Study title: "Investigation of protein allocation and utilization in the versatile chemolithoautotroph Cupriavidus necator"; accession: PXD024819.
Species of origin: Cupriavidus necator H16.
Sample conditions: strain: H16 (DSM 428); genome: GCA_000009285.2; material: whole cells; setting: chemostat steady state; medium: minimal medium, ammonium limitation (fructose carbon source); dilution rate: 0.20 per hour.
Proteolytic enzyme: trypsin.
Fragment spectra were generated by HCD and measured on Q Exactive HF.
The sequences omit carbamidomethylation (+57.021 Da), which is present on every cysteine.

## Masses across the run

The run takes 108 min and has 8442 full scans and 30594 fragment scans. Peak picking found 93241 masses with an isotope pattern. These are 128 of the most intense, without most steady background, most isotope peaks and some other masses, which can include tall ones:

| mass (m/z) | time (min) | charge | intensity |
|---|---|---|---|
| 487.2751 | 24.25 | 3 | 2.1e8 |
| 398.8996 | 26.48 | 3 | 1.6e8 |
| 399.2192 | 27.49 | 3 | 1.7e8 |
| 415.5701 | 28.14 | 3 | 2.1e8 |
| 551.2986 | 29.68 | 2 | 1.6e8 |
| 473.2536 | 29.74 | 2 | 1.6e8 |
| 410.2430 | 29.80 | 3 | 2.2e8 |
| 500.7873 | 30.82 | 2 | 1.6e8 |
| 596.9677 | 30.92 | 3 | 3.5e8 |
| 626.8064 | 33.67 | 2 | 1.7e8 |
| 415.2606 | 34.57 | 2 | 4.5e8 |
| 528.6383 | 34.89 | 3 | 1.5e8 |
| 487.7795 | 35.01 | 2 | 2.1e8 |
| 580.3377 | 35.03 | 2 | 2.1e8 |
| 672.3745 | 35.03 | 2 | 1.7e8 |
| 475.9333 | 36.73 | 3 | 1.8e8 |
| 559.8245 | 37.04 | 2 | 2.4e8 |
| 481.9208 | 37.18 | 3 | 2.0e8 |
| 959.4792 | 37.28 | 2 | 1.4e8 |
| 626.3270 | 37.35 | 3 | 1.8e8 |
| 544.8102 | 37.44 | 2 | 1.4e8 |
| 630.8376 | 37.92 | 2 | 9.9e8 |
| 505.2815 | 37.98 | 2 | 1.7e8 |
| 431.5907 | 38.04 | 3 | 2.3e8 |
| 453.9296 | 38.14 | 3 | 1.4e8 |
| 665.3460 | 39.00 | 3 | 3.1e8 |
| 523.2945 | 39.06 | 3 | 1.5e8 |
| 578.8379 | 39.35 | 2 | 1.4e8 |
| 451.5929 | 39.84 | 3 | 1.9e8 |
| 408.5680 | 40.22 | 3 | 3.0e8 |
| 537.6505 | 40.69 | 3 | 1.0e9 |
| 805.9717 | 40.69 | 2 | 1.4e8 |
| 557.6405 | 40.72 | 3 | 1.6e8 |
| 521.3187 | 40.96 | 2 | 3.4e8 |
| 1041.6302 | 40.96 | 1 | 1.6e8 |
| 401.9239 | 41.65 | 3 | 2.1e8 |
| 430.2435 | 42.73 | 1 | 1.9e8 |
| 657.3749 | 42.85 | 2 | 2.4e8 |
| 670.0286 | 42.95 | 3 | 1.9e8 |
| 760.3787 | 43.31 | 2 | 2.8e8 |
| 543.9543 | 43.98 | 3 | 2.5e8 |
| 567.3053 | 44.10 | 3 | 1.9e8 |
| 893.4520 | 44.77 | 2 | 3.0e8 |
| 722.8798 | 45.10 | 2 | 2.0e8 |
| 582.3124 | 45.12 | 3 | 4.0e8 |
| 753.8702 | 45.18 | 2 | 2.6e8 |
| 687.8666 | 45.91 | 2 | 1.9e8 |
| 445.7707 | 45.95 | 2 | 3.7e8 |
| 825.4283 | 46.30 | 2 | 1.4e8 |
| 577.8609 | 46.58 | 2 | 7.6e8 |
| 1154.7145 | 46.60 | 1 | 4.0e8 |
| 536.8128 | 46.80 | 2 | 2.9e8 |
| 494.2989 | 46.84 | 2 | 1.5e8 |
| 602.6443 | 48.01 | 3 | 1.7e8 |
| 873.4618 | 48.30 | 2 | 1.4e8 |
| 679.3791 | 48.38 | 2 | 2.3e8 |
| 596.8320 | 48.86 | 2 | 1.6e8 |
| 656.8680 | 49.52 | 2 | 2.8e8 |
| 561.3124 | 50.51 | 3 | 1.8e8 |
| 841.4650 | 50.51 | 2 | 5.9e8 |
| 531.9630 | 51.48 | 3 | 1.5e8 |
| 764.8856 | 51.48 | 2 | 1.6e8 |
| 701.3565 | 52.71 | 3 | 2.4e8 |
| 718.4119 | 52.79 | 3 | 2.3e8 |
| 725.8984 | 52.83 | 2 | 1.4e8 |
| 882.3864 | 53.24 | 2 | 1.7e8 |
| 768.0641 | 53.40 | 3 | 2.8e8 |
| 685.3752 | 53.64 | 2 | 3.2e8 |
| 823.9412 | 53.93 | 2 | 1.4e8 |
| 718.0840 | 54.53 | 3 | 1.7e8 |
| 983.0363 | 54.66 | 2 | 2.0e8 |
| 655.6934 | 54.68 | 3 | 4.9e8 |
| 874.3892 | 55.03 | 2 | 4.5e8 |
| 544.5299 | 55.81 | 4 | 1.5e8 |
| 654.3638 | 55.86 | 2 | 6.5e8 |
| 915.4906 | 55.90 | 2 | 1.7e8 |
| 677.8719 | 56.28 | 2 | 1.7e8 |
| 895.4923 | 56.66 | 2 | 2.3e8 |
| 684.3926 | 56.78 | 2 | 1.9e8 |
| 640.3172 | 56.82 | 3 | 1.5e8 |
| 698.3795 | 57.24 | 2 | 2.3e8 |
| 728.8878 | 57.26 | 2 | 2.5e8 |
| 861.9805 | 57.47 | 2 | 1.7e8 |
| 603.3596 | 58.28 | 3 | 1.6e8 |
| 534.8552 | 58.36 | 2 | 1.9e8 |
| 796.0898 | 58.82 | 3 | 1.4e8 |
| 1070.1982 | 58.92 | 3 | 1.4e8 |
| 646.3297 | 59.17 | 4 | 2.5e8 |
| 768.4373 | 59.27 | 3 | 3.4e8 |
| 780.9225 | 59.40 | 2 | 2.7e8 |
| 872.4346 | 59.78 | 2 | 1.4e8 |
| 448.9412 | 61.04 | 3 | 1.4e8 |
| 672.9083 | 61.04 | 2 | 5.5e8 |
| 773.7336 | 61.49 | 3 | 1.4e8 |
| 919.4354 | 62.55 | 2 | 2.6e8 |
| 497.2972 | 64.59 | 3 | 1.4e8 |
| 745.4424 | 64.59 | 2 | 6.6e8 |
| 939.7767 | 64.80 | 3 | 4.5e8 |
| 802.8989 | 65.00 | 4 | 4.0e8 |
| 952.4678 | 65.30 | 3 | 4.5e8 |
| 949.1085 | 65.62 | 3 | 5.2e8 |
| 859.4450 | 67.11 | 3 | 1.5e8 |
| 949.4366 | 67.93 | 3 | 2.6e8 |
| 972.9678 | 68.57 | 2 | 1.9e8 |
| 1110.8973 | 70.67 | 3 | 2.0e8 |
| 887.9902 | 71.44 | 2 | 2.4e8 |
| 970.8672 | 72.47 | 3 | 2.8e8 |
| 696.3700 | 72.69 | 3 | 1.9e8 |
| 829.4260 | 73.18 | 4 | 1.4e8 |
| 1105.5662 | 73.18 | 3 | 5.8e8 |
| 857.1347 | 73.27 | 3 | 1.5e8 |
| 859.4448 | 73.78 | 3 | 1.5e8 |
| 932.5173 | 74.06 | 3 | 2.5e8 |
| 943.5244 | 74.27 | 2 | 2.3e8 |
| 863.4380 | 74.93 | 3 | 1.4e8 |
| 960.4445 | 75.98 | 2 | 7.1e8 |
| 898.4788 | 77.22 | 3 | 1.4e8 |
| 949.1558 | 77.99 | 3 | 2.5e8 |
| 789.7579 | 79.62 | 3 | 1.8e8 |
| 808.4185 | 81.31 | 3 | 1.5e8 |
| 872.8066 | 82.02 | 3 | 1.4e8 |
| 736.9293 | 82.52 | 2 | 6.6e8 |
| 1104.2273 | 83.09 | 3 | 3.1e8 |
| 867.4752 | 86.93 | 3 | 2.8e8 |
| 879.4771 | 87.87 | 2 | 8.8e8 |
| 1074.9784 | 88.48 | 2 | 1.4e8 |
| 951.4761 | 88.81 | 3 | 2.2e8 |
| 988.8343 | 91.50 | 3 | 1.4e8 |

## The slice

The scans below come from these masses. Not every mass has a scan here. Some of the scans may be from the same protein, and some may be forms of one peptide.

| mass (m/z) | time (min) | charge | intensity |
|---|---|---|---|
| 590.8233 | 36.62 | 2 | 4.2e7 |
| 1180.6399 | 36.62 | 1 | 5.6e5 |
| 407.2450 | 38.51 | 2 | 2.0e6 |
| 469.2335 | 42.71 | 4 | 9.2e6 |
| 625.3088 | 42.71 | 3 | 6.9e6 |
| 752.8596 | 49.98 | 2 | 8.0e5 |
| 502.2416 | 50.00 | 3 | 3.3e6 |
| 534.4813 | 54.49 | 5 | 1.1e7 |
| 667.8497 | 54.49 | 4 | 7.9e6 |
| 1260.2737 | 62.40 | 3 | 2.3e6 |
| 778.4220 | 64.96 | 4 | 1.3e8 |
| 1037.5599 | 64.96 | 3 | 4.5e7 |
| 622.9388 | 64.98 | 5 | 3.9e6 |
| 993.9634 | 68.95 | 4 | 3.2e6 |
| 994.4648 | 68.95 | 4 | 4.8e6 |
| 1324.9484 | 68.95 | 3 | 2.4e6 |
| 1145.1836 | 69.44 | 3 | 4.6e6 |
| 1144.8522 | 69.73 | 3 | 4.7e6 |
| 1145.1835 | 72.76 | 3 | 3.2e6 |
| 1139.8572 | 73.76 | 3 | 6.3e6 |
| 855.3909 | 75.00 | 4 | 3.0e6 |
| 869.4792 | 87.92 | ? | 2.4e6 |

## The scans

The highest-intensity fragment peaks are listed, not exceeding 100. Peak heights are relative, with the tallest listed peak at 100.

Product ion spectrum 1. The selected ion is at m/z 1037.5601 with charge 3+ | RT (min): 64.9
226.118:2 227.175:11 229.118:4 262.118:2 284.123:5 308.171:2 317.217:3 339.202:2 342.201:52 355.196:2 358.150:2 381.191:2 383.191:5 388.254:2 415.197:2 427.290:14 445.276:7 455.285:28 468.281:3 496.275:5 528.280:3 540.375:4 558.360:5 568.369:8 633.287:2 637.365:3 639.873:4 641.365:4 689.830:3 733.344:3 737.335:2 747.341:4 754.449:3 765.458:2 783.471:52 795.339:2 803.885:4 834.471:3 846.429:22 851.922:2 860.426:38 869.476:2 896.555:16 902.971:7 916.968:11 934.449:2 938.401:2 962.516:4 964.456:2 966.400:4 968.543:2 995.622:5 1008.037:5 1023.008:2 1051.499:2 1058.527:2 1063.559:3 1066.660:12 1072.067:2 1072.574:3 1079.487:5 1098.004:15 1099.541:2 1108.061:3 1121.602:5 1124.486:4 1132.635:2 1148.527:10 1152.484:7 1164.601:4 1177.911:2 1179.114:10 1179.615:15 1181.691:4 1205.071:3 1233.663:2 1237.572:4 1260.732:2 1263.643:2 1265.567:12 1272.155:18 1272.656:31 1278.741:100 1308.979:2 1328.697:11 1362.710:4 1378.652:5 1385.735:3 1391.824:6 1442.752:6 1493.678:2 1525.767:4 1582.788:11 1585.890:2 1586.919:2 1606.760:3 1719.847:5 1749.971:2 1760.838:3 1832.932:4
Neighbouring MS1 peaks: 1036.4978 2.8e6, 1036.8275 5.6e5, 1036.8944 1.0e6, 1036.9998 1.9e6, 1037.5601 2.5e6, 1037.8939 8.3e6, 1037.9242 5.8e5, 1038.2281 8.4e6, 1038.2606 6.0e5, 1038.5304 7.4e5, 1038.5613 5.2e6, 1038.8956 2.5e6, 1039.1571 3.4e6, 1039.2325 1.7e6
Ion assignments: 317.217 -> y3; 388.254 -> y4; 445.276 -> y5; 558.360 -> y6; 783.471 -> y8; 896.555 -> y9; 995.622 -> y10; 1066.660 -> y11; 1181.691 -> y12; 1278.741 -> y13; 639.873 -> y13^2; 1391.824 -> y14; 1585.890 -> y16; 1008.037 -> y19^2; 1072.067 -> y20^2; 1121.602 -> y21^2; 1179.114 -> y22^2; 1272.155 -> y23^2; 1328.697 -> y24^2; 1442.752 -> y26^2; 227.175 -> b2; 342.201 -> b3; 455.285 -> b4; 568.369 -> b5; 754.449 -> b6; 869.476 -> b7; 968.543 -> b8; 1233.663 -> b10; 1362.710 -> b11; 1525.767 -> b12; 1582.788 -> b13; 1719.847 -> b14; 860.426 -> b14^2; 1832.932 -> b15; 916.968 -> b15^2; 1023.008 -> b17^2; 1058.527 -> b18^2; 1108.061 -> b19^2; 1164.601 -> b20^2; 1260.732 -> y13-H2O; 1063.559 -> y20-NH3^2; 1263.643 -> y23-NH3^2; 1099.541 -> b19-NH3^2; 427.290 -> a4; 540.375 -> a5; 226.118 -> int. PQ; 229.118 -> int. ID; 284.123 -> int. PDA; 308.171 -> int. GHI; 339.202 -> int. LPQ; 358.150 -> int. YGH; 383.191 -> int. PDAV; 415.197 -> int. LWD; 496.275 -> int. PDAVL; 528.280 -> int. DILW; 1072.574 -> y20^2 13C; 1179.615 -> y22^2 13C; 1272.656 -> y23^2 13C
Assignment: LIDILWDVQHEYGHIPDAVLPQLGAGLK
Confidence: 0.99

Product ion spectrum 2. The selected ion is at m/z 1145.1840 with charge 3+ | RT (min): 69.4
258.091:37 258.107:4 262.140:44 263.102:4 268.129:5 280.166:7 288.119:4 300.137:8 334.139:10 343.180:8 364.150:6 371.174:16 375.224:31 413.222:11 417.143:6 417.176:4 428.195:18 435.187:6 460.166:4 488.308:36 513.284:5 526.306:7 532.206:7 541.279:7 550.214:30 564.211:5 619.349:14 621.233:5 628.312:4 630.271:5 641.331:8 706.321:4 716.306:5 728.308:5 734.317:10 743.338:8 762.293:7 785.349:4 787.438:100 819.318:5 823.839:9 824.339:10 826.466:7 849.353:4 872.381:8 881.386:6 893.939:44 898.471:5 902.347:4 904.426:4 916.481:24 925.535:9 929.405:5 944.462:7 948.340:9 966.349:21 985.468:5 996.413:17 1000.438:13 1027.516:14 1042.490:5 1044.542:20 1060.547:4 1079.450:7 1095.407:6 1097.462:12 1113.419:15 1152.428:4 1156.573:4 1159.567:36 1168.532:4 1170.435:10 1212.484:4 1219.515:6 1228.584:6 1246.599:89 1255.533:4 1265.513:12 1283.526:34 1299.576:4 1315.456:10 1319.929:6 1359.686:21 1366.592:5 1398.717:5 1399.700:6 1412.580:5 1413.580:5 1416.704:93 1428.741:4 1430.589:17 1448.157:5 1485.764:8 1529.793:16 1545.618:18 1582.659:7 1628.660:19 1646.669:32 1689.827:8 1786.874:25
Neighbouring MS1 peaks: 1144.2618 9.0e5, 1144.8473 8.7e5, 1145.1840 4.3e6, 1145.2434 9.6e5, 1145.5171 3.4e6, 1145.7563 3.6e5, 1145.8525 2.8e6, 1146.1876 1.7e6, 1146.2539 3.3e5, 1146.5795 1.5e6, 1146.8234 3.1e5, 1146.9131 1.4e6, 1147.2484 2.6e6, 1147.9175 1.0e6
Ion assignments: 262.140 -> y2; 375.224 -> y3; 488.308 -> y4; 619.349 -> y5; 787.438 -> y7; 916.481 -> y8; 1044.542 -> y9; 1159.567 -> y10; 1246.599 -> y11; 1359.686 -> y12; 1416.704 -> y13; 1529.793 -> y14; 1689.827 -> y15; 1786.874 -> y16; 893.939 -> y16^2; 944.462 -> y17^2; 334.139 -> b3; 435.187 -> b4; 550.214 -> b5; 762.293 -> b7; 819.318 -> b8; 966.349 -> b9; 1113.419 -> b10; 1170.435 -> b11; 1283.526 -> b12; 1430.589 -> b13; 1545.618 -> b14; 1646.669 -> b15; 898.471 -> y8-H2O; 1027.516 -> y9-NH3; 1228.584 -> y11-H2O; 417.176 -> b4-H2O; 532.206 -> b5-H2O; 902.347 -> b9-CH4SO; 948.340 -> b9-H2O; 1095.407 -> b10-H2O; 1152.428 -> b11-H2O; 1265.513 -> b12-H2O; 1366.592 -> b13-CH4SO; 1412.580 -> b13-H2O; 1582.659 -> b15-CH4SO; 1628.660 -> b15-H2O; 1255.533 -> a12; 258.091 -> int. PC; 258.107 -> int. QE; 263.102 -> int. FD; 288.119 -> int. GET; 300.137 -> int. PAM; 364.150 -> int. FDT; 371.174 -> int. PCI; 413.222 -> int. PAML; 417.143 -> int. PN(+0.98)GM(+15.99); 428.195 -> int. PCIG; 460.166 -> int. SDQE; 526.306 -> int. PAMLI; 541.279 -> int. PCIGL; 564.211 -> int. PN(+0.98)GM(+15.99)F; 621.233 -> int. PN(+0.98)GM(+15.99)FG; 628.312 -> int. PCIGLS; 641.331 -> int. PAMLID; 1413.580 -> b13-H2O 13C
Assignment: FGETDPN(+0.98)GM(+15.99)FGLFDTPCIGLSDQEPAMLIDK as its M+1 isotope
Confidence: 0.90

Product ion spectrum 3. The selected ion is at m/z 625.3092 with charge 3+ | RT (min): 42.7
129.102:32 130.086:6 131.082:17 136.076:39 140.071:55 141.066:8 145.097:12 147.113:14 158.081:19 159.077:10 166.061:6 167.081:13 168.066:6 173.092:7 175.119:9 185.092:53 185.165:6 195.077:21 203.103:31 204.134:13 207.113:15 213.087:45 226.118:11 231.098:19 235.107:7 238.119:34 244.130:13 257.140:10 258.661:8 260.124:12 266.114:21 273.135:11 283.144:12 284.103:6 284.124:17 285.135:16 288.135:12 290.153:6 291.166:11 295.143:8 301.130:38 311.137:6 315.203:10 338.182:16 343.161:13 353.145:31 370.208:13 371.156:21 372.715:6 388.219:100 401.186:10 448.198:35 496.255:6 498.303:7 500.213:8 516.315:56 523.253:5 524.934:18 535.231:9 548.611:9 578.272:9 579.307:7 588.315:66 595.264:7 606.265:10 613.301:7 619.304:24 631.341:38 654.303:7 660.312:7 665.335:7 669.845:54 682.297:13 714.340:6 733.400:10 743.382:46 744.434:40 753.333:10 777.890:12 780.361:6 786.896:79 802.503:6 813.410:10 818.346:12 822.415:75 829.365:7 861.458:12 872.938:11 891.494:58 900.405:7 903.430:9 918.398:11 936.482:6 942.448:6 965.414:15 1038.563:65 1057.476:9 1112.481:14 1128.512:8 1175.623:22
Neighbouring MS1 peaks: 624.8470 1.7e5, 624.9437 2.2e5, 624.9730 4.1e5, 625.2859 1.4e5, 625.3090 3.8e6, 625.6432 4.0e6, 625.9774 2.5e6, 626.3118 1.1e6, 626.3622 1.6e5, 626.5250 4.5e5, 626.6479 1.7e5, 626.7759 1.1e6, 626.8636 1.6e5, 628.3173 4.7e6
Ion assignments: 147.113 -> y1; 204.134 -> y2; 291.166 -> y3; 388.219 -> y4; 516.315 -> y5; 258.661 -> y5^2; 631.341 -> y6; 372.715 -> y7^2; 891.494 -> y8; 1038.563 -> y9; 1175.623 -> y10; 588.315 -> y10^2; 669.845 -> y11^2; 743.382 -> y12^2; 786.896 -> y13^2; 524.934 -> y13^3; 822.415 -> y14^2; 548.611 -> y14^3; 872.938 -> y15^2; 231.098 -> b2; 129.102 -> y1-H2O; 130.086 -> y1-NH3; 370.208 -> y4-H2O; 498.303 -> y5-H2O; 579.307 -> y10-H2O^2; 777.890 -> y13-H2O^2; 813.410 -> y14-H2O^2; 213.087 -> b2-H2O; 284.124 -> b3-H2O; 371.156 -> b4-H2O; 818.346 -> b7-H2O; 965.414 -> b8-H2O; 1112.481 -> b9-H2O; 203.103 -> a2; 619.304 -> parent-H2O^3; 131.082 -> int. AS-CO; 141.066 -> int. AS-H2O; 145.097 -> int. TA-CO; 159.077 -> int. AS; 167.081 -> int. PS-H2O; 173.092 -> int. TA; 185.092 -> int. PS; 207.113 -> int. SF-CO; 235.107 -> int. SF; 244.130 -> int. DK; 257.140 -> int. HF-CO; 260.124 -> int. TAS; 273.135 -> int. YH-CO; 283.144 -> int. FY-CO; 285.135 -> int. HF; 295.143 -> int. FF; 301.130 -> int. YH; 311.137 -> int. FY; 448.198 -> int. FYH; 523.253 -> int. FFLD; 535.231 -> int. SFYH; 595.264 -> int. FYHF; 136.076 -> immonium Y
Assignment: ETASFYHFFLDKPSGK
Confidence: 0.99

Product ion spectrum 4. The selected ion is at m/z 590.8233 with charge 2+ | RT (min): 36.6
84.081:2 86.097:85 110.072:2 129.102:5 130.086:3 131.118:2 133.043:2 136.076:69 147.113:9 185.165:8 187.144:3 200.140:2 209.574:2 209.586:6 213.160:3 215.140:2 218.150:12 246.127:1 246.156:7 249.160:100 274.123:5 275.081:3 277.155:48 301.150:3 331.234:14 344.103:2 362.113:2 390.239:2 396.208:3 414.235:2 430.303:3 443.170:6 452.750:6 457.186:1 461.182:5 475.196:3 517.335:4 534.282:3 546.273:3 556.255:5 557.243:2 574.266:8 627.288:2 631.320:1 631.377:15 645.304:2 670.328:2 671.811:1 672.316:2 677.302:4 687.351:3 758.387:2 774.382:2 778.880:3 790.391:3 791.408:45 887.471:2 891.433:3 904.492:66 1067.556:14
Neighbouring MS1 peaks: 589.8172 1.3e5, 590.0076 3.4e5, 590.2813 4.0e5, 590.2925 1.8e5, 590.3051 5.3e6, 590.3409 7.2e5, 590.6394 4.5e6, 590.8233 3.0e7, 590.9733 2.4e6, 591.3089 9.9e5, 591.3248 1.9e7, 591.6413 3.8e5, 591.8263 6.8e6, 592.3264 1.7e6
Ion assignments: 147.113 -> y1; 218.150 -> y2; 331.234 -> y3; 430.303 -> y4; 517.335 -> y5; 631.377 -> y6; 791.408 -> y7; 396.208 -> y7^2; 904.492 -> y8; 452.750 -> y8^2; 1067.556 -> y9; 534.282 -> y9^2; 277.155 -> b2; 390.239 -> b3; 129.102 -> y1-H2O; 130.086 -> y1-NH3; 200.140 -> y2-H2O; 774.382 -> y7-NH3; 887.471 -> y8-NH3; 249.160 -> a2; 185.165 -> int. VI-CO; 213.160 -> int. VI; 246.127 -> int. LC-CO; 274.123 -> int. LC; 275.081 -> int. CN; 301.150 -> int. NSV; 344.103 -> int. CNS-H2O; 362.113 -> int. CNS; 414.235 -> int. NSVI; 461.182 -> int. CNSV; 475.196 -> int. LCNS; 84.081 -> immonium K-NH3; 86.097 -> immonium L/I; 133.043 -> immonium C(cam); 136.076 -> immonium Y
Assignment: IYLCNSVIAK
Confidence: 0.99

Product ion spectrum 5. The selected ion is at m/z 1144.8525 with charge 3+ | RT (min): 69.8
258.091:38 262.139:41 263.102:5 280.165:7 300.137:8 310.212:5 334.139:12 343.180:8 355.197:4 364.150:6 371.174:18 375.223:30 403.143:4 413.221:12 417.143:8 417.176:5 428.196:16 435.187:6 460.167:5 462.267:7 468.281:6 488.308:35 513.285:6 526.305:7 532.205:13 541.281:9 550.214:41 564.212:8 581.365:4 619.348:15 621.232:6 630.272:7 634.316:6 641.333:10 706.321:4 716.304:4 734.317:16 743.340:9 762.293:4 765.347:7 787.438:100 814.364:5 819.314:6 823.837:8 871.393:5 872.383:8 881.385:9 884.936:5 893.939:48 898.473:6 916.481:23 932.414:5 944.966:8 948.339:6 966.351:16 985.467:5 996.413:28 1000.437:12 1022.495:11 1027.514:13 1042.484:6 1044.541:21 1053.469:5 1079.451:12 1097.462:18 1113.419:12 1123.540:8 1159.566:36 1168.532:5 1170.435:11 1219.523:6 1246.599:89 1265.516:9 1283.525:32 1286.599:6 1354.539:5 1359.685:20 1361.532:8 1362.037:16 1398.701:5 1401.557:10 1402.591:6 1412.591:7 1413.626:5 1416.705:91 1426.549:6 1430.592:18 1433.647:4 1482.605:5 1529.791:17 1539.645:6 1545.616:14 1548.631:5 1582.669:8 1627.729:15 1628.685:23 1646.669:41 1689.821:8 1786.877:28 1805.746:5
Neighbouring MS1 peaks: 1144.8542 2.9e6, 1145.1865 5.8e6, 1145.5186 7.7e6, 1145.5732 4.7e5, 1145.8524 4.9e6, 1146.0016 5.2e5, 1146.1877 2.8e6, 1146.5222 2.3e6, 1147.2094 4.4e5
Ion assignments: 262.139 -> y2; 375.223 -> y3; 488.308 -> y4; 619.348 -> y5; 787.438 -> y7; 916.481 -> y8; 1044.541 -> y9; 1159.566 -> y10; 1246.599 -> y11; 1359.685 -> y12; 1416.705 -> y13; 1529.791 -> y14; 1689.821 -> y15; 1786.877 -> y16; 893.939 -> y16^2; 334.139 -> b3; 435.187 -> b4; 550.214 -> b5; 762.293 -> b7; 819.314 -> b8; 966.351 -> b9; 1113.419 -> b10; 1170.435 -> b11; 1283.525 -> b12; 1430.592 -> b13; 1545.616 -> b14; 1646.669 -> b15; 898.473 -> y8-H2O; 1027.514 -> y9-NH3; 1398.701 -> y13-H2O; 884.936 -> y16-H2O^2; 1123.540 -> y20-NH3^2; 1433.647 -> y26-NH3^2; 417.176 -> b4-H2O; 532.205 -> b5-H2O; 948.339 -> b9-H2O; 1219.523 -> b12-CH4SO; 1265.516 -> b12-H2O; 1412.591 -> b13-H2O; 1582.669 -> b15-CH4SO; 1402.591 -> a13; 258.091 -> int. PC; 263.102 -> int. FD; 300.137 -> int. PAM; 364.150 -> int. FDT; 371.174 -> int. PCI; 403.143 -> int. GETD; 413.221 -> int. PAML; 417.143 -> int. PN(+0.98)GM(+15.99); 428.196 -> int. PCIG; 460.167 -> int. SDQE; 526.305 -> int. PAMLI; 541.281 -> int. PCIGL; 564.212 -> int. PN(+0.98)GM(+15.99)F; 621.232 -> int. PN(+0.98)GM(+15.99)FG; 641.333 -> int. PAMLID
Assignment: FGETDPN(+0.98)GM(+15.99)FGLFDTPCIGLSDQEPAMLIDK
Confidence: 0.98

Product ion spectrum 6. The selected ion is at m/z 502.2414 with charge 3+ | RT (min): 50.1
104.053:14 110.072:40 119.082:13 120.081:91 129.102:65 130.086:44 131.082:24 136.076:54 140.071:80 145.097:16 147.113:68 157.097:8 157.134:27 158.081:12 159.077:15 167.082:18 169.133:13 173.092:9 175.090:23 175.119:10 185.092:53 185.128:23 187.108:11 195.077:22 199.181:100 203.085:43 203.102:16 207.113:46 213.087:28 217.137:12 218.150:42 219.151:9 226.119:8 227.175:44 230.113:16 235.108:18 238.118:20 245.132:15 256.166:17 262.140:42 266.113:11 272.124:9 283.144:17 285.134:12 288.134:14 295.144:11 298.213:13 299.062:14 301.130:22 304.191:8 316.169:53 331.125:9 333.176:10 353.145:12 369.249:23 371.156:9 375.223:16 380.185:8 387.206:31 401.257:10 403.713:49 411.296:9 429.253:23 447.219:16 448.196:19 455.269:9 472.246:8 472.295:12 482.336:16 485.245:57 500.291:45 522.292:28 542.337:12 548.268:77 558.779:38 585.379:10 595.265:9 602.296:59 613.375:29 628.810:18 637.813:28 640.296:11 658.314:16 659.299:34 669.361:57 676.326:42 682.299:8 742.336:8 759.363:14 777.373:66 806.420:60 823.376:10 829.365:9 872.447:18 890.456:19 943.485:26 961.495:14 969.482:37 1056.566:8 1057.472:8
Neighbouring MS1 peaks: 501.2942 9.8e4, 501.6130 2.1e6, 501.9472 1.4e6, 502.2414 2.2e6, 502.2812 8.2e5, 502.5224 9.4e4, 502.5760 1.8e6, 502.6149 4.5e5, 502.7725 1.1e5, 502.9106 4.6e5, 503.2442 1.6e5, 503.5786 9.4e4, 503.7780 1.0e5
Relative to scan 3, the neutral mass is about 369.20 Da lighter. Shared peaks include scan 3's y1. Shifted by that mass, divided by the ion's charge: that scan's y6 to 262.140 (y2 here), y8 to 522.292 (y4 here), y9 to 669.361 (y5 here), y10 to 806.420 (y6 here), y10^2 to 403.713 (y6^2 here).
Ion assignments: 147.113 -> y1; 262.140 -> y2; 375.223 -> y3; 522.292 -> y4; 669.361 -> y5; 806.420 -> y6; 403.713 -> y6^2; 969.482 -> y7; 485.245 -> y7^2; 558.779 -> y8^2; 602.296 -> y9^2; 637.813 -> y10^2; 129.102 -> y1-H2O; 130.086 -> y1-NH3; 628.810 -> y10-H2O^2; 213.087 -> b2-H2O; 371.156 -> b4-H2O; 203.102 -> a2; 448.196 -> int. FYH; 595.265 -> int. FYHF; 110.072 -> immonium H; 120.081 -> immonium F; 136.076 -> immonium Y
Assignment: ETASFYHFFLDK
Confidence: 0.99

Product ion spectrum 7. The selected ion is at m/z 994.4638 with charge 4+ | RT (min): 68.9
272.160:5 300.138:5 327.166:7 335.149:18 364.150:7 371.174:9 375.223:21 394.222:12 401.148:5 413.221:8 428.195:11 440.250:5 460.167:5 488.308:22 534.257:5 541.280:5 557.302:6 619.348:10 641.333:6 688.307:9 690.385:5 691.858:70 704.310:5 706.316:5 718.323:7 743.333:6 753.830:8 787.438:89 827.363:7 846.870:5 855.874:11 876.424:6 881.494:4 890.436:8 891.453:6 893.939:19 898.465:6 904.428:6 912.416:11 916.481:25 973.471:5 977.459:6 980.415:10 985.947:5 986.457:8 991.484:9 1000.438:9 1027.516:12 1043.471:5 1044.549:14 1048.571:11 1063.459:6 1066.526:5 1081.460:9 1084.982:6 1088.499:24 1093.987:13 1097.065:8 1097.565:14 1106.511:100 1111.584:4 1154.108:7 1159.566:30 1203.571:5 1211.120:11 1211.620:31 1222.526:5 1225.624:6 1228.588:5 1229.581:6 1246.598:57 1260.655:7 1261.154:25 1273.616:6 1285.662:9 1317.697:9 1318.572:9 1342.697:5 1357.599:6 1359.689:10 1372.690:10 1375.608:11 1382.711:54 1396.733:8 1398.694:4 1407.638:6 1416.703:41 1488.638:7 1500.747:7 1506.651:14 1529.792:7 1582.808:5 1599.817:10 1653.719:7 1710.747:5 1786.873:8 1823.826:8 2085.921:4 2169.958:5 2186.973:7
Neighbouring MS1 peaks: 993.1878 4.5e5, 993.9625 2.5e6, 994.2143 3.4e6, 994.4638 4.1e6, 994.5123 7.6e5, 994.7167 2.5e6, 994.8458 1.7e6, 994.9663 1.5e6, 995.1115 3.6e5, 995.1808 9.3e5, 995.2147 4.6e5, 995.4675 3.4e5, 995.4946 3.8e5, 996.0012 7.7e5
Ion assignments: 375.223 -> y3; 488.308 -> y4; 619.348 -> y5; 690.385 -> y6; 787.438 -> y7; 394.222 -> y7^2; 916.481 -> y8; 1159.566 -> y10; 1246.598 -> y11; 1359.689 -> y12; 1416.703 -> y13; 1529.792 -> y14; 1786.873 -> y16; 893.939 -> y16^2; 557.302 -> b5; 890.436 -> b8; 991.484 -> b9; 1106.511 -> b10; 1203.571 -> b11; 1375.608 -> b13; 688.307 -> b13^2; 1506.651 -> b14; 753.830 -> b14^2; 1653.719 -> b15; 827.363 -> b15^2; 1710.747 -> b16; 855.874 -> b16^2; 1823.826 -> b17; 912.416 -> b17^2; 985.947 -> b18^2; 2085.921 -> b19; 1043.471 -> b19^2; 2186.973 -> b20; 1093.987 -> b20^2; 1222.526 -> b22^2; 1407.638 -> b26^2; 898.465 -> y8-H2O; 1027.516 -> y9-NH3; 1228.588 -> y11-H2O; 1229.581 -> y11-NH3; 1398.694 -> y13-H2O; 973.471 -> b9-H2O; 1088.499 -> b10-H2O; 1357.599 -> b13-H2O; 1488.638 -> b14-H2O; 846.870 -> b16-H2O^2; 2169.958 -> b20-NH3; 1084.982 -> b20-H2O^2; 272.160 -> int. TGI; 300.138 -> int. PAM; 364.150 -> int. FDT; 371.174 -> int. PCI; 401.148 -> int. PN(+0.98)GM; 413.221 -> int. PAML; 428.195 -> int. PCIG; 460.167 -> int. SDQE; 541.280 -> int. PCIGL; 641.333 -> int. PAMLID; 986.457 -> b18^2 13C
Assignment: ETGIRFGETDPN(+0.98)GMFGLFDTPCIGLSDQEPAMLIDK as its M+2 isotope
Confidence: 0.90

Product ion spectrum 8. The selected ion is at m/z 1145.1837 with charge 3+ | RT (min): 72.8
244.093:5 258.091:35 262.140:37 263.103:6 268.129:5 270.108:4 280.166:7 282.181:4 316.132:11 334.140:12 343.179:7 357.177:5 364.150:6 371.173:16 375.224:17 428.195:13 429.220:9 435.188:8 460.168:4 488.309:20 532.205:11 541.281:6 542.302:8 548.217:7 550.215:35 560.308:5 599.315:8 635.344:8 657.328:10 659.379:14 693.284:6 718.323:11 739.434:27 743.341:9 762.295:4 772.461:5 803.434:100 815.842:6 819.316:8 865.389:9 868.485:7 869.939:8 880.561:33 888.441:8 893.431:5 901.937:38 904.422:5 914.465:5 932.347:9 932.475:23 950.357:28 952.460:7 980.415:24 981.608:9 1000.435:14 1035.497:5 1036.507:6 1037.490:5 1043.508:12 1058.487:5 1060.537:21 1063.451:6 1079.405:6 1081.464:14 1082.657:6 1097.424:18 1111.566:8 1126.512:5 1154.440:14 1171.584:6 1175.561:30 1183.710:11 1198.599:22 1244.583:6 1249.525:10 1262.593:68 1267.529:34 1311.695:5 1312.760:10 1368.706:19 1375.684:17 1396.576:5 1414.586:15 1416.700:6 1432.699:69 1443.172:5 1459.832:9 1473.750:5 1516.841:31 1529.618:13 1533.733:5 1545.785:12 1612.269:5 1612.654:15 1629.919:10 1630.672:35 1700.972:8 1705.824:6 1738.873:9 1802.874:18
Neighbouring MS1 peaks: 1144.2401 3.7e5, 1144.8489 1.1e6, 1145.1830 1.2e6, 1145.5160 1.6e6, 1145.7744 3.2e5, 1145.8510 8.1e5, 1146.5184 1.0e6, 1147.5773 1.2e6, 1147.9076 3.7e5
Ion assignments: 262.140 -> y2; 375.224 -> y3; 488.309 -> y4; 635.344 -> y5; 803.434 -> y7; 932.475 -> y8; 1060.537 -> y9; 1175.561 -> y10; 1262.593 -> y11; 1375.684 -> y12; 1432.699 -> y13; 1545.785 -> y14; 1705.824 -> y15; 1802.874 -> y16; 901.937 -> y16^2; 952.460 -> y17^2; 334.140 -> b3; 435.188 -> b4; 550.215 -> b5; 762.295 -> b7; 819.316 -> b8; 950.357 -> b9; 1097.424 -> b10; 1154.440 -> b11; 1267.529 -> b12; 1414.586 -> b13; 1529.618 -> b14; 1630.672 -> b15; 739.434 -> y7-CH4SO; 914.465 -> y8-H2O; 1043.508 -> y9-NH3; 1111.566 -> y10-CH4SO; 1198.599 -> y11-CH4SO; 1244.583 -> y11-H2O; 1368.706 -> y13-CH4SO; 1738.873 -> y16-CH4SO; 869.939 -> y16-CH4SO^2; 893.431 -> y16-NH3^2; 316.132 -> b3-H2O; 532.205 -> b5-H2O; 932.347 -> b9-H2O; 1079.405 -> b10-H2O; 1249.525 -> b12-H2O; 1396.576 -> b13-H2O; 1612.654 -> b15-H2O; 244.093 -> int. DQ; 258.091 -> int. PC; 263.103 -> int. FD; 270.108 -> int. PN(+0.98)G; 364.150 -> int. FDT; 371.173 -> int. PCI; 428.195 -> int. PCIG; 429.220 -> int. PAM(+15.99)L; 460.168 -> int. SDQE; 541.281 -> int. PCIGL; 542.302 -> int. PAM(+15.99)LI; 548.217 -> int. PN(+0.98)GMF; 657.328 -> int. PAM(+15.99)LID
Assignment: FGETDPN(+0.98)GMFGLFDTPCIGLSDQEPAM(+15.99)LIDK as its M+1 isotope
Confidence: 0.90

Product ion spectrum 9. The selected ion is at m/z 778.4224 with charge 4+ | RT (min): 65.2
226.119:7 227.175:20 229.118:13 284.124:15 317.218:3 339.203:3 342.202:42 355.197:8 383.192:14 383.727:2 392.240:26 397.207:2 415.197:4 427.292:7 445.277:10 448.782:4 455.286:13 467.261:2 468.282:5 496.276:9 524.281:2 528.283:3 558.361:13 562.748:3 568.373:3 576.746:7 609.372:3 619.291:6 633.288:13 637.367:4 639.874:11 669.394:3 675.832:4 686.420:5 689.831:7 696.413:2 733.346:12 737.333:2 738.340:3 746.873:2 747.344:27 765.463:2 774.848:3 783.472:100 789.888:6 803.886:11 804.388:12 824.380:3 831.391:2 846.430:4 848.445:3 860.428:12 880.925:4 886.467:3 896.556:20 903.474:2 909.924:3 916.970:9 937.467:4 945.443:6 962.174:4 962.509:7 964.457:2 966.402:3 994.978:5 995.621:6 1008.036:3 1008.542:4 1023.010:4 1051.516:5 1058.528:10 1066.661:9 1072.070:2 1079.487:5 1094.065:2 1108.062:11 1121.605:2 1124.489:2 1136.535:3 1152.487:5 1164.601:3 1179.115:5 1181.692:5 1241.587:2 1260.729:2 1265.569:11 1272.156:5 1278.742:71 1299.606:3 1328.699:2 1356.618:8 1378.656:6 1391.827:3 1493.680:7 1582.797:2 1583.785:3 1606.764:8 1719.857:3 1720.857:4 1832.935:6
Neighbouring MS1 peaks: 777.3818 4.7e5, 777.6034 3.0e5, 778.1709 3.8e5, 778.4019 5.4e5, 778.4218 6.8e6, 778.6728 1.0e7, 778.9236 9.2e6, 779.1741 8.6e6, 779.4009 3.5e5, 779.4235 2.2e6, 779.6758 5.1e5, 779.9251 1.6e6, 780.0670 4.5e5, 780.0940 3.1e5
The same neutral mass as scan 1, at another charge and at about the same time. The peaks in common include that scan's y13^2, y14, y19^2, y20^2, y21^2, y22^2, y23^2 and y24^2.
Ion assignments: 317.218 -> y3; 445.277 -> y5; 558.361 -> y6; 686.420 -> y7; 783.472 -> y8; 392.240 -> y8^2; 896.556 -> y9; 448.782 -> y9^2; 995.621 -> y10; 1066.661 -> y11; 1181.692 -> y12; 1278.742 -> y13; 639.874 -> y13^2; 1391.827 -> y14; 696.413 -> y14^2; 1008.036 -> y19^2; 1072.070 -> y20^2; 1121.605 -> y21^2; 1179.115 -> y22^2; 1272.156 -> y23^2; 848.445 -> y23^3; 1328.699 -> y24^2; 962.174 -> y26^3; 227.175 -> b2; 342.202 -> b3; 455.286 -> b4; 568.373 -> b5; 1582.797 -> b13; 1719.857 -> b14; 860.428 -> b14^2; 1832.935 -> b15; 916.970 -> b15^2; 1023.010 -> b17^2; 1058.528 -> b18^2; 1108.062 -> b19^2; 1164.601 -> b20^2; 669.394 -> y7-NH3; 383.727 -> y8-NH3^2; 1260.729 -> y13-H2O; 427.292 -> a4; 226.119 -> int. PQ; 229.118 -> int. ID; 284.124 -> int. PDA; 339.203 -> int. LPQ; 383.192 -> int. PDAV; 397.207 -> int. IPDA; 415.197 -> int. LWD; 467.261 -> int. PQLGA; 496.276 -> int. PDAVL; 524.281 -> int. PQLGAG; 528.283 -> int. DILW; 962.509 -> y26^3 13C; 1008.542 -> y19^2 13C; 1720.857 -> b14 13C
Assignment: LIDILWDVQHEYGHIPDAVLPQLGAGLK
Confidence: 0.99

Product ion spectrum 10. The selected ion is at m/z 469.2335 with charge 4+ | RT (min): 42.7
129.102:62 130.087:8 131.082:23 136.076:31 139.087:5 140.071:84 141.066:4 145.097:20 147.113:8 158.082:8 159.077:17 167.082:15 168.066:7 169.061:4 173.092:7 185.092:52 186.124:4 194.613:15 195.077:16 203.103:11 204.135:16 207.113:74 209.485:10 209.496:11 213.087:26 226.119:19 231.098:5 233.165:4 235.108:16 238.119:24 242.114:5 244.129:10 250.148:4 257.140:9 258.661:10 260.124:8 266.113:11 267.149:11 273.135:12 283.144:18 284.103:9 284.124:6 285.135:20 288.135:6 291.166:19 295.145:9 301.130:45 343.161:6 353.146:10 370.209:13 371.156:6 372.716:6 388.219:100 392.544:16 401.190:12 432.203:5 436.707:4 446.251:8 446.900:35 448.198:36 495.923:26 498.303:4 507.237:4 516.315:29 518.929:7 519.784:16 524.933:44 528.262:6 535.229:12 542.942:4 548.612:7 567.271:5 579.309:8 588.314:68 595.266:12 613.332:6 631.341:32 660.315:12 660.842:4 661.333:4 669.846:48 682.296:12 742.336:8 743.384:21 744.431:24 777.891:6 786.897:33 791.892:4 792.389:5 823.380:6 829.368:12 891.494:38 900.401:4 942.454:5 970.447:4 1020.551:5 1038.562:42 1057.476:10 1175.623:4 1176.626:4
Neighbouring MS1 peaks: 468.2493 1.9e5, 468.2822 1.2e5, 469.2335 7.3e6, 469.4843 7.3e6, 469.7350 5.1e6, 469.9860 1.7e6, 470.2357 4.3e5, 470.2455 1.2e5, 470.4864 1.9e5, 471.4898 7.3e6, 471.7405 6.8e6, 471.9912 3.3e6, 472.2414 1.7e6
Same neutral mass as scan 3, at another charge and at about the same time. Shared peaks include scan 3's y9, y10, y10^2, y11^2, y12^2, y13^2, y13^3 and y14^3.
Ion assignments: 147.113 -> y1; 204.135 -> y2; 291.166 -> y3; 388.219 -> y4; 194.613 -> y4^2; 516.315 -> y5; 258.661 -> y5^2; 631.341 -> y6; 744.431 -> y7; 372.716 -> y7^2; 891.494 -> y8; 446.251 -> y8^2; 1038.562 -> y9; 519.784 -> y9^2; 1175.623 -> y10; 588.314 -> y10^2; 392.544 -> y10^3; 669.846 -> y11^2; 446.900 -> y11^3; 743.384 -> y12^2; 495.923 -> y12^3; 786.897 -> y13^2; 524.933 -> y13^3; 548.612 -> y14^3; 231.098 -> b2; 129.102 -> y1-H2O; 130.087 -> y1-NH3; 186.124 -> y2-H2O; 370.209 -> y4-H2O; 498.303 -> y5-H2O; 250.148 -> y5-NH3^2; 613.332 -> y6-H2O; 1020.551 -> y9-H2O; 579.309 -> y10-H2O^2; 660.842 -> y11-H2O^2; 661.333 -> y11-NH3^2; 777.891 -> y13-H2O^2; 213.087 -> b2-H2O; 284.124 -> b3-H2O; 371.156 -> b4-H2O; 203.103 -> a2; 131.082 -> int. AS-CO; 141.066 -> int. AS-H2O; 145.097 -> int. TA-CO; 159.077 -> int. AS; 167.082 -> int. PS-H2O; 173.092 -> int. TA; 185.092 -> int. PS; 207.113 -> int. SF-CO; 235.108 -> int. SF; 242.114 -> int. PSG; 244.129 -> int. DK; 257.140 -> int. HF-CO; 260.124 -> int. TAS; 267.149 -> int. FF-CO; 273.135 -> int. YH-CO; 285.135 -> int. HF; 295.145 -> int. FF; 301.130 -> int. YH; 432.203 -> int. HFF; 448.198 -> int. FYH; 535.229 -> int. SFYH; 595.266 -> int. FYHF; 136.076 -> immonium Y; 1176.626 -> y10 13C
Assignment: ETASFYHFFLDKPSGK
Confidence: 0.99

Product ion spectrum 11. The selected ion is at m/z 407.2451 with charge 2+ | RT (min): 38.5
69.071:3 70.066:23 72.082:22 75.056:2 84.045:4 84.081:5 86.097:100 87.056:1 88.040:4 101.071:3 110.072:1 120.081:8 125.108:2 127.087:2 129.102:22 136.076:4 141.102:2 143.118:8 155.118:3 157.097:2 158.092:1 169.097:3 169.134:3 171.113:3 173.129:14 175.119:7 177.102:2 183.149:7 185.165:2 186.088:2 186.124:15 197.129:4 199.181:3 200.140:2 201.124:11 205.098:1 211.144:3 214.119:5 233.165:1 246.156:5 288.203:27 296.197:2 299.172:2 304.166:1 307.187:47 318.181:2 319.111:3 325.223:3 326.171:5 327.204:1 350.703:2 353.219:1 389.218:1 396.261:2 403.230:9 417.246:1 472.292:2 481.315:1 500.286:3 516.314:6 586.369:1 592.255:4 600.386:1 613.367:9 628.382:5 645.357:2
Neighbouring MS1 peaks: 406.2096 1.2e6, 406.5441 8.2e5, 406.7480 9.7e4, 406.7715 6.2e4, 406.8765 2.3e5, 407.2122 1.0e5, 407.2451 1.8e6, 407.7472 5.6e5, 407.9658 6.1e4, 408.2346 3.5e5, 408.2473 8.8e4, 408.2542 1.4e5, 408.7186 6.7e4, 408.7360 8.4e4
Ion assignments: 175.119 -> y1; 288.203 -> y2; 403.230 -> y3; 516.314 -> y4; 613.367 -> y5; 307.187 -> y5^2; 350.703 -> y6^2; 201.124 -> b2; 158.092 -> y1-NH3; 173.129 -> a2; 183.149 -> int. PL-CO; 211.144 -> int. PL; 326.171 -> int. PLD; 70.066 -> immonium P; 86.097 -> immonium L/I; 88.040 -> immonium D
Assignment: LSPLDIR
Confidence: 0.99

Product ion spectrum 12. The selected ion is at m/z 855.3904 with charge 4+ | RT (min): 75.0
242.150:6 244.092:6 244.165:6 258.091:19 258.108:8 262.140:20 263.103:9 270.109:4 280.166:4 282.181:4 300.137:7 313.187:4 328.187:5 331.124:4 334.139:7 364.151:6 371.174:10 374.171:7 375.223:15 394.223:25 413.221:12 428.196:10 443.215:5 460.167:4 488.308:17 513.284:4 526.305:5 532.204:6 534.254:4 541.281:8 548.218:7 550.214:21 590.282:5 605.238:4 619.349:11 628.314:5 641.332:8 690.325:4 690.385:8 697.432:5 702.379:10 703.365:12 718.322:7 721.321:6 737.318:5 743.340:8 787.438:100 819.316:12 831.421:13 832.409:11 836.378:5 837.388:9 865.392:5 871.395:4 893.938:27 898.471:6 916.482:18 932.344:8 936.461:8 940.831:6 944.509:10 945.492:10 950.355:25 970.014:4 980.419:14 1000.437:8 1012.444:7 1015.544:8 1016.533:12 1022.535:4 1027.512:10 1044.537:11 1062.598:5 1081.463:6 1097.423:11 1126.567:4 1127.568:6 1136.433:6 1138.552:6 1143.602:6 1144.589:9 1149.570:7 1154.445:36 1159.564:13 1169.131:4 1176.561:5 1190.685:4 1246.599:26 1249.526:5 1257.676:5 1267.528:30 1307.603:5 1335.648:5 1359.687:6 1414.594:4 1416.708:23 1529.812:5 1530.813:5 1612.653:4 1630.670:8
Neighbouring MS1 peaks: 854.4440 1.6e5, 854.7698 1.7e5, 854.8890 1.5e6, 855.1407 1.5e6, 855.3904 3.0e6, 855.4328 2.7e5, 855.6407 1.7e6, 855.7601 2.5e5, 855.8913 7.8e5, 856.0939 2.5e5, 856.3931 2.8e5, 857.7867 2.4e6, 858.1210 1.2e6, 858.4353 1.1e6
Ion assignments: 262.140 -> y2; 375.223 -> y3; 488.308 -> y4; 619.349 -> y5; 690.385 -> y6; 787.438 -> y7; 394.223 -> y7^2; 916.482 -> y8; 1044.537 -> y9; 1159.564 -> y10; 1246.599 -> y11; 1359.687 -> y12; 1416.708 -> y13; 893.938 -> y16^2; 334.139 -> b3; 550.214 -> b5; 819.316 -> b8; 950.355 -> b9; 1097.423 -> b10; 1154.445 -> b11; 1267.528 -> b12; 1414.594 -> b13; 1630.670 -> b15; 898.471 -> y8-H2O; 1027.512 -> y9-NH3; 532.204 -> b5-H2O; 932.344 -> b9-H2O; 1136.433 -> b11-H2O; 1249.526 -> b12-H2O; 1612.653 -> b15-H2O; 244.092 -> int. DQ; 258.091 -> int. PC; 258.108 -> int. QE; 263.103 -> int. FD; 270.109 -> int. PN(+0.98)G; 300.137 -> int. PAM; 331.124 -> int. SDQ; 364.151 -> int. FDT; 371.174 -> int. PCI; 413.221 -> int. PAML; 428.196 -> int. PCIG; 460.167 -> int. SDQE; 526.305 -> int. PAMLI; 541.281 -> int. PCIGL; 548.218 -> int. PN(+0.98)GMF; 605.238 -> int. PN(+0.98)GMFG; 628.314 -> int. PCIGLS; 641.332 -> int. PAMLID
Assignment: FGETDPN(+0.98)GMFGLFDTPCIGLSDQEPAMLIDK as its M+2 isotope
Confidence: 0.90

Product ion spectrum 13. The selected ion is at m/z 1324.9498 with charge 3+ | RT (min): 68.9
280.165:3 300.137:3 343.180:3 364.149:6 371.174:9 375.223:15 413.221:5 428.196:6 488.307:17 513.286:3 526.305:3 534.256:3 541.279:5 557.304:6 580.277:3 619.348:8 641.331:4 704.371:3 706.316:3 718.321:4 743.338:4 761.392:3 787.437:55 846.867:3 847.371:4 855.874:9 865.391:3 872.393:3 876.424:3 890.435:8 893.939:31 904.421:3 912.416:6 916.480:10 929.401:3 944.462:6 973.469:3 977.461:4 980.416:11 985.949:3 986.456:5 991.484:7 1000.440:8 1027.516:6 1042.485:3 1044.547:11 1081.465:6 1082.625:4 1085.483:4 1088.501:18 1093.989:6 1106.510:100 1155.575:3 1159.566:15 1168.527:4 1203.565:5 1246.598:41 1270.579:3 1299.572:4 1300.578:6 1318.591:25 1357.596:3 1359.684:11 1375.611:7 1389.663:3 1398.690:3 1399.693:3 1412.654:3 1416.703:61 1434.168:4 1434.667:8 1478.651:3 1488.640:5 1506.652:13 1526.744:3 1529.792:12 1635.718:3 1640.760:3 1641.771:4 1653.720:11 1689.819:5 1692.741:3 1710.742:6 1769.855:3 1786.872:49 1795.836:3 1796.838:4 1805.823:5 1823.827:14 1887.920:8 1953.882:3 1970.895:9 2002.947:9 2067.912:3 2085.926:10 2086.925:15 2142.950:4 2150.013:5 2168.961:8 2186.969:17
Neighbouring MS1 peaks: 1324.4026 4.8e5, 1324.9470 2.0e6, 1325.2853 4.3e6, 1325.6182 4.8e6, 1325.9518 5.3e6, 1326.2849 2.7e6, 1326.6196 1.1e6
Relative to scan 5, the neutral mass is about 540.29 Da heavier. Shared peaks include that scan's y10, y11, y12, y13, y14, y15, y16 and y16^2. Shifted by that mass: scan 5's b9 to 1506.652 (b14 here), b10 to 1653.720 (b15 here), b11 to 1710.742 (b16 here), b12 to 1823.827 (b17 here), b13 to 1970.895 (b18 here).
Ion assignments: 375.223 -> y3; 488.307 -> y4; 619.348 -> y5; 787.437 -> y7; 916.480 -> y8; 1044.547 -> y9; 1159.566 -> y10; 1246.598 -> y11; 1359.684 -> y12; 1416.703 -> y13; 1529.792 -> y14; 1689.819 -> y15; 1786.872 -> y16; 893.939 -> y16^2; 1887.920 -> y17; 944.462 -> y17^2; 2002.947 -> y18; 2150.013 -> y19; 1434.168 -> y26^2; 557.304 -> b5; 704.371 -> b6; 761.392 -> b7; 890.435 -> b8; 991.484 -> b9; 1106.510 -> b10; 1203.565 -> b11; 1318.591 -> b12; 1375.611 -> b13; 1506.652 -> b14; 1653.720 -> b15; 1710.742 -> b16; 855.874 -> b16^2; 1823.827 -> b17; 912.416 -> b17^2; 1970.895 -> b18; 985.949 -> b18^2; 2085.926 -> b19; 2186.969 -> b20; 1093.989 -> b20^2; 1027.516 -> y9-NH3; 1398.690 -> y13-H2O; 1769.855 -> y16-NH3; 973.469 -> b9-H2O; 1088.501 -> b10-H2O; 1300.578 -> b12-H2O; 1357.596 -> b13-H2O; 1488.640 -> b14-H2O; 1635.718 -> b15-H2O; 1692.741 -> b16-H2O; 846.867 -> b16-H2O^2; 1805.823 -> b17-H2O; 1953.882 -> b18-NH3; 2067.912 -> b19-H2O; 2168.961 -> b20-H2O; 1085.483 -> b20-NH3^2; 1478.651 -> a14; 1795.836 -> a17; 300.137 -> int. PAM; 364.149 -> int. FDT; 371.174 -> int. PCI; 413.221 -> int. PAML; 428.196 -> int. PCIG; 526.305 -> int. PAMLI; 541.279 -> int. PCIGL; 641.331 -> int. PAMLID; 847.371 -> b16-H2O^2 13C; 986.456 -> b18^2 13C; 1399.693 -> y13-H2O 13C; 1434.667 -> y26^2 13C; 1796.838 -> a17 13C; 2086.925 -> b19 13C
Assignment: ETGIRFGETDPN(+0.98)GMFGLFDTPCIGLSDQEPAMLIDK
Confidence: 0.99

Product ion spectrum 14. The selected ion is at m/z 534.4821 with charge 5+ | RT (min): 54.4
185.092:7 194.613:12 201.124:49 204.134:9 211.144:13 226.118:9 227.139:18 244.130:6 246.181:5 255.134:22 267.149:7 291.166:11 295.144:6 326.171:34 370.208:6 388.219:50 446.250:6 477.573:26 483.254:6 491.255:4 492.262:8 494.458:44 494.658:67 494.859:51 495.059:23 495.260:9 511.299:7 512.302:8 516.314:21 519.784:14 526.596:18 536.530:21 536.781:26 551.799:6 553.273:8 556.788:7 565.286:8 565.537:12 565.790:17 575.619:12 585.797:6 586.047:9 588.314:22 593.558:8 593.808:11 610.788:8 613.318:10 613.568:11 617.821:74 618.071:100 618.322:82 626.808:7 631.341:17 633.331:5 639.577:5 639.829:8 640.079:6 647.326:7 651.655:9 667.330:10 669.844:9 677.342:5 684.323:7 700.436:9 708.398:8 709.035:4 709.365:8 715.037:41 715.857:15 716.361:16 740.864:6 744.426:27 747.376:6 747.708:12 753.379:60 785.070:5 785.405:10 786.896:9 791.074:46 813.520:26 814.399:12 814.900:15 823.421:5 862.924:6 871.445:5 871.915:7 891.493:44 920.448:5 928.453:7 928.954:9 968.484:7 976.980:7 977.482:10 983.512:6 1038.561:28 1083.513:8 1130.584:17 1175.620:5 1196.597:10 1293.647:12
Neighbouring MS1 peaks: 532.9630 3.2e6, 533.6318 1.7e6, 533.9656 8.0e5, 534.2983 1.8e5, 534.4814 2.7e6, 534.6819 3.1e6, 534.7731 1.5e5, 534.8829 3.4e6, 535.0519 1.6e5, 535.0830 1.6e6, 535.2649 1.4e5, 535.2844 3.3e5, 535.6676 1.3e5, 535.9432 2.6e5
Relative to scan 3, the neutral mass is about 794.47 Da heavier. The peaks in common include scan 3's y5, y6, y8, y9, y10, y10^2, y11^2 and y13^2.
Ion assignments: 204.134 -> y2; 291.166 -> y3; 388.219 -> y4; 194.613 -> y4^2; 516.314 -> y5; 631.341 -> y6; 744.426 -> y7; 891.493 -> y8; 446.250 -> y8^2; 1038.561 -> y9; 519.784 -> y9^2; 1175.620 -> y10; 588.314 -> y10^2; 669.844 -> y11^2; 786.896 -> y13^2; 677.342 -> y17^3; 715.037 -> y18^3; 753.379 -> y19^3; 791.074 -> y20^3; 823.421 -> y21^3; 494.458 -> y21^5; 201.124 -> b2; 370.208 -> y4-H2O; 928.453 -> y16-H2O^2; 928.954 -> y16-NH3^2; 326.171 -> int. PLD; 494.658 -> y21^5 13C; 494.859 -> y21^5 13C2; 495.059 -> y21^5 13C3
Assignment: LSPLDIRETASFYHFFLDKPSGK
Confidence: 0.99

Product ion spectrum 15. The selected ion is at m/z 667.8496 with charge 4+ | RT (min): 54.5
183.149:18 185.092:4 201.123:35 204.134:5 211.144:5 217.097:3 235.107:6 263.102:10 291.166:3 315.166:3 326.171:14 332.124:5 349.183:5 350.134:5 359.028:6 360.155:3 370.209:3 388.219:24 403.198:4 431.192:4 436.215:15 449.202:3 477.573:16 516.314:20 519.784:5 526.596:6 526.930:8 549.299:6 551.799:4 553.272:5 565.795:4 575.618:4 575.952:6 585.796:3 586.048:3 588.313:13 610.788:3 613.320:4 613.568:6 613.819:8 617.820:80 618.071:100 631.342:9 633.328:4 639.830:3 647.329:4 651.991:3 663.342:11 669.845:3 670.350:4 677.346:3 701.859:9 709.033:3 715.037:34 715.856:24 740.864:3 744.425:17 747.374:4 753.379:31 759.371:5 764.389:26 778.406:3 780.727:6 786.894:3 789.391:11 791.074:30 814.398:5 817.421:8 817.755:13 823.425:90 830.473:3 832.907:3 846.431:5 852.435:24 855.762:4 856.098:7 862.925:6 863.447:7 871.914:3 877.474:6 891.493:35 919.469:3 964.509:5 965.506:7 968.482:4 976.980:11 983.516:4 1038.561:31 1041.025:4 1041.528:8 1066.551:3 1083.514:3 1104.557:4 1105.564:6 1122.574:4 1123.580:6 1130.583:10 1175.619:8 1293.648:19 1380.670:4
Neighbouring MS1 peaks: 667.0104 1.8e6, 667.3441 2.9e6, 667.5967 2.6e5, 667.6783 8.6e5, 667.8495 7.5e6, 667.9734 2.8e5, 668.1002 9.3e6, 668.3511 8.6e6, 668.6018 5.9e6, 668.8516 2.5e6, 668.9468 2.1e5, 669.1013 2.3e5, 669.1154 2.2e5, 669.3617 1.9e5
The same neutral mass as scan 14, at another charge and at about the same time. The peaks in common include that scan's y10^2, y11^2, y13^2, y17^3, y18^3, y19^3, y20^3 and y21^3.
Ion assignments: 204.134 -> y2; 291.166 -> y3; 388.219 -> y4; 516.314 -> y5; 631.342 -> y6; 744.425 -> y7; 891.493 -> y8; 1038.561 -> y9; 519.784 -> y9^2; 1175.619 -> y10; 588.313 -> y10^2; 669.845 -> y11^2; 786.894 -> y13^2; 677.346 -> y17^3; 715.037 -> y18^3; 753.379 -> y19^3; 791.074 -> y20^3; 823.425 -> y21^3; 617.820 -> y21^4; 852.435 -> y22^3; 201.123 -> b2; 370.209 -> y4-H2O; 663.342 -> parent-H2O^4; 183.149 -> int. PL-CO; 185.092 -> int. SP; 211.144 -> int. PL; 217.097 -> int. SF-H2O; 235.107 -> int. SF; 326.171 -> int. PLD; 618.071 -> y21^4 13C; 670.350 -> y11^2 13C
Assignment: LSPLDIRETASFYHFFLDKPSGK
Confidence: 0.99

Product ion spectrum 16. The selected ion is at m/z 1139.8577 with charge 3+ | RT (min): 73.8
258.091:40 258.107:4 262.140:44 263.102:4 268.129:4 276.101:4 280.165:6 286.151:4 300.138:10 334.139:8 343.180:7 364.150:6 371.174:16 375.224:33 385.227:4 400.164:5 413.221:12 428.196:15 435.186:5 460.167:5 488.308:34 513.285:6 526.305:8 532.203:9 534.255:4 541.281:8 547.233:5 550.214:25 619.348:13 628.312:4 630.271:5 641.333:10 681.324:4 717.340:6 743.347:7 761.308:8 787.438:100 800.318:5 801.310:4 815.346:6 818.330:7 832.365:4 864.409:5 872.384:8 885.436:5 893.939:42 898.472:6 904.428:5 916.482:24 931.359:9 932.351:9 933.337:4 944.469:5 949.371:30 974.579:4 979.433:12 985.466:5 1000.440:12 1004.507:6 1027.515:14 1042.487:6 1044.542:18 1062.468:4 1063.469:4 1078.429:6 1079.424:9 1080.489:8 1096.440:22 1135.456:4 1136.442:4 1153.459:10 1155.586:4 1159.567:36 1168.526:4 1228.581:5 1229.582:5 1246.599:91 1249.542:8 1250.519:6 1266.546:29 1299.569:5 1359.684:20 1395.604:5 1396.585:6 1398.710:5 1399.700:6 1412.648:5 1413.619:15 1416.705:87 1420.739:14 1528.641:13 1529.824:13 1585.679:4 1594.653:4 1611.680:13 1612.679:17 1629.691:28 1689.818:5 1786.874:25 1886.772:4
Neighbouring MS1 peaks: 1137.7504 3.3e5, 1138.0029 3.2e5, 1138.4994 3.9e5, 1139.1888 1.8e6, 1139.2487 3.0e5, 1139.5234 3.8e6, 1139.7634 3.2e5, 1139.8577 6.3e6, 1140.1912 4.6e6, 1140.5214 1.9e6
Ion assignments: 262.140 -> y2; 375.224 -> y3; 488.308 -> y4; 619.348 -> y5; 787.438 -> y7; 916.482 -> y8; 1044.542 -> y9; 1159.567 -> y10; 1246.599 -> y11; 1359.684 -> y12; 1416.705 -> y13; 1689.818 -> y15; 1786.874 -> y16; 893.939 -> y16^2; 944.469 -> y17^2; 334.139 -> b3; 435.186 -> b4; 550.214 -> b5; 761.308 -> b7; 818.330 -> b8; 949.371 -> b9; 1096.440 -> b10; 1153.459 -> b11; 1266.546 -> b12; 1413.619 -> b13; 1528.641 -> b14; 1629.691 -> b15; 1886.772 -> b17; 898.472 -> y8-H2O; 1027.515 -> y9-NH3; 1228.581 -> y11-H2O; 1229.582 -> y11-NH3; 532.203 -> b5-H2O; 800.318 -> b8-H2O; 801.310 -> b8-NH3; 931.359 -> b9-H2O; 932.351 -> b9-NH3; 1078.429 -> b10-H2O; 1135.456 -> b11-H2O; 1136.442 -> b11-NH3; 1395.604 -> b13-H2O; 1396.585 -> b13-NH3; 1611.680 -> b15-H2O; 258.091 -> int. PC; 258.107 -> int. QE; 263.102 -> int. FD; 300.138 -> int. PAM; 364.150 -> int. FDT; 371.174 -> int. PCI; 400.164 -> int. PNGM; 413.221 -> int. PAML; 428.196 -> int. PCIG; 460.167 -> int. SDQE; 526.305 -> int. PAMLI; 541.281 -> int. PCIGL; 547.233 -> int. PNGMF; 628.312 -> int. PCIGLS; 641.333 -> int. PAMLID; 1079.424 -> b10-H2O 13C; 1612.679 -> b15-H2O 13C
Assignment: FGETDPNGMFGLFDTPCIGLSDQEPAMLIDK as its M+2 isotope
Confidence: 0.99

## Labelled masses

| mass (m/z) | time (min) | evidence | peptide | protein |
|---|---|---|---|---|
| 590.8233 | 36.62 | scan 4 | IYLCNSVIAK | hoxF |
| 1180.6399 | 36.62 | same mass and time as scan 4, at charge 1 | IYLCNSVIAK | hoxF |
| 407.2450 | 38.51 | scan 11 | LSPLDIR | hoxF |
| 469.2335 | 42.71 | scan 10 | ETASFYHFFLDKPSGK | hoxF |
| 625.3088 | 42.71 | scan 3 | ETASFYHFFLDKPSGK | hoxF |
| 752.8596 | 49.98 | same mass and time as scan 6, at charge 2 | ETASFYHFFLDK | hoxF |
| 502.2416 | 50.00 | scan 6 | ETASFYHFFLDK | hoxF |
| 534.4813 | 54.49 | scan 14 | LSPLDIRETASFYHFFLDKPSGK | hoxF |
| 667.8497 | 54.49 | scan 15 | LSPLDIRETASFYHFFLDKPSGK | hoxF |
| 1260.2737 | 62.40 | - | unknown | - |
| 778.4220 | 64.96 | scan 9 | LIDILWDVQHEYGHIPDAVLPQLGAGLK | hoxF |
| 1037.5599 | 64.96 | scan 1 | LIDILWDVQHEYGHIPDAVLPQLGAGLK | hoxF |
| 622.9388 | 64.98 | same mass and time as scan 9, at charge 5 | LIDILWDVQHEYGHIPDAVLPQLGAGLK | hoxF |
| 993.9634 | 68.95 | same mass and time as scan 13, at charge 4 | ETGIRFGETDPN(+0.98)GMFGLFDTPCIGLSDQEPAMLIDK | hoxF |
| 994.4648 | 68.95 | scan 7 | ETGIRFGETDPN(+0.98)GMFGLFDTPCIGLSDQEPAMLIDK as its M+2 isotope | hoxF |
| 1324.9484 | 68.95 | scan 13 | ETGIRFGETDPN(+0.98)GMFGLFDTPCIGLSDQEPAMLIDK | hoxF |
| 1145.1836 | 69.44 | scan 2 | FGETDPN(+0.98)GM(+15.99)FGLFDTPCIGLSDQEPAMLIDK as its M+1 isotope | hoxF |
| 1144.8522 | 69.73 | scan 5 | FGETDPN(+0.98)GM(+15.99)FGLFDTPCIGLSDQEPAMLIDK | hoxF |
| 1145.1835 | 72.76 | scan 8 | FGETDPN(+0.98)GMFGLFDTPCIGLSDQEPAM(+15.99)LIDK as its M+1 isotope | hoxF |
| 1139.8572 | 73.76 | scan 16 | FGETDPNGMFGLFDTPCIGLSDQEPAMLIDK as its M+2 isotope | hoxF |
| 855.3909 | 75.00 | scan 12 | FGETDPN(+0.98)GMFGLFDTPCIGLSDQEPAMLIDK as its M+2 isotope | hoxF |
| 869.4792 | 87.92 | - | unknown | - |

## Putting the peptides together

- Scans 1, 2, 3, 4, 5, 6, 7, 8, 9, 10, 11, 12, 13, 14, 15 and 16: 8 peptides of NAD-reducing hydrogenase HoxS subunit alpha (hoxF, P22317). These scans cover residues 19-69, 72-81 and 95-130 of its 602 residues.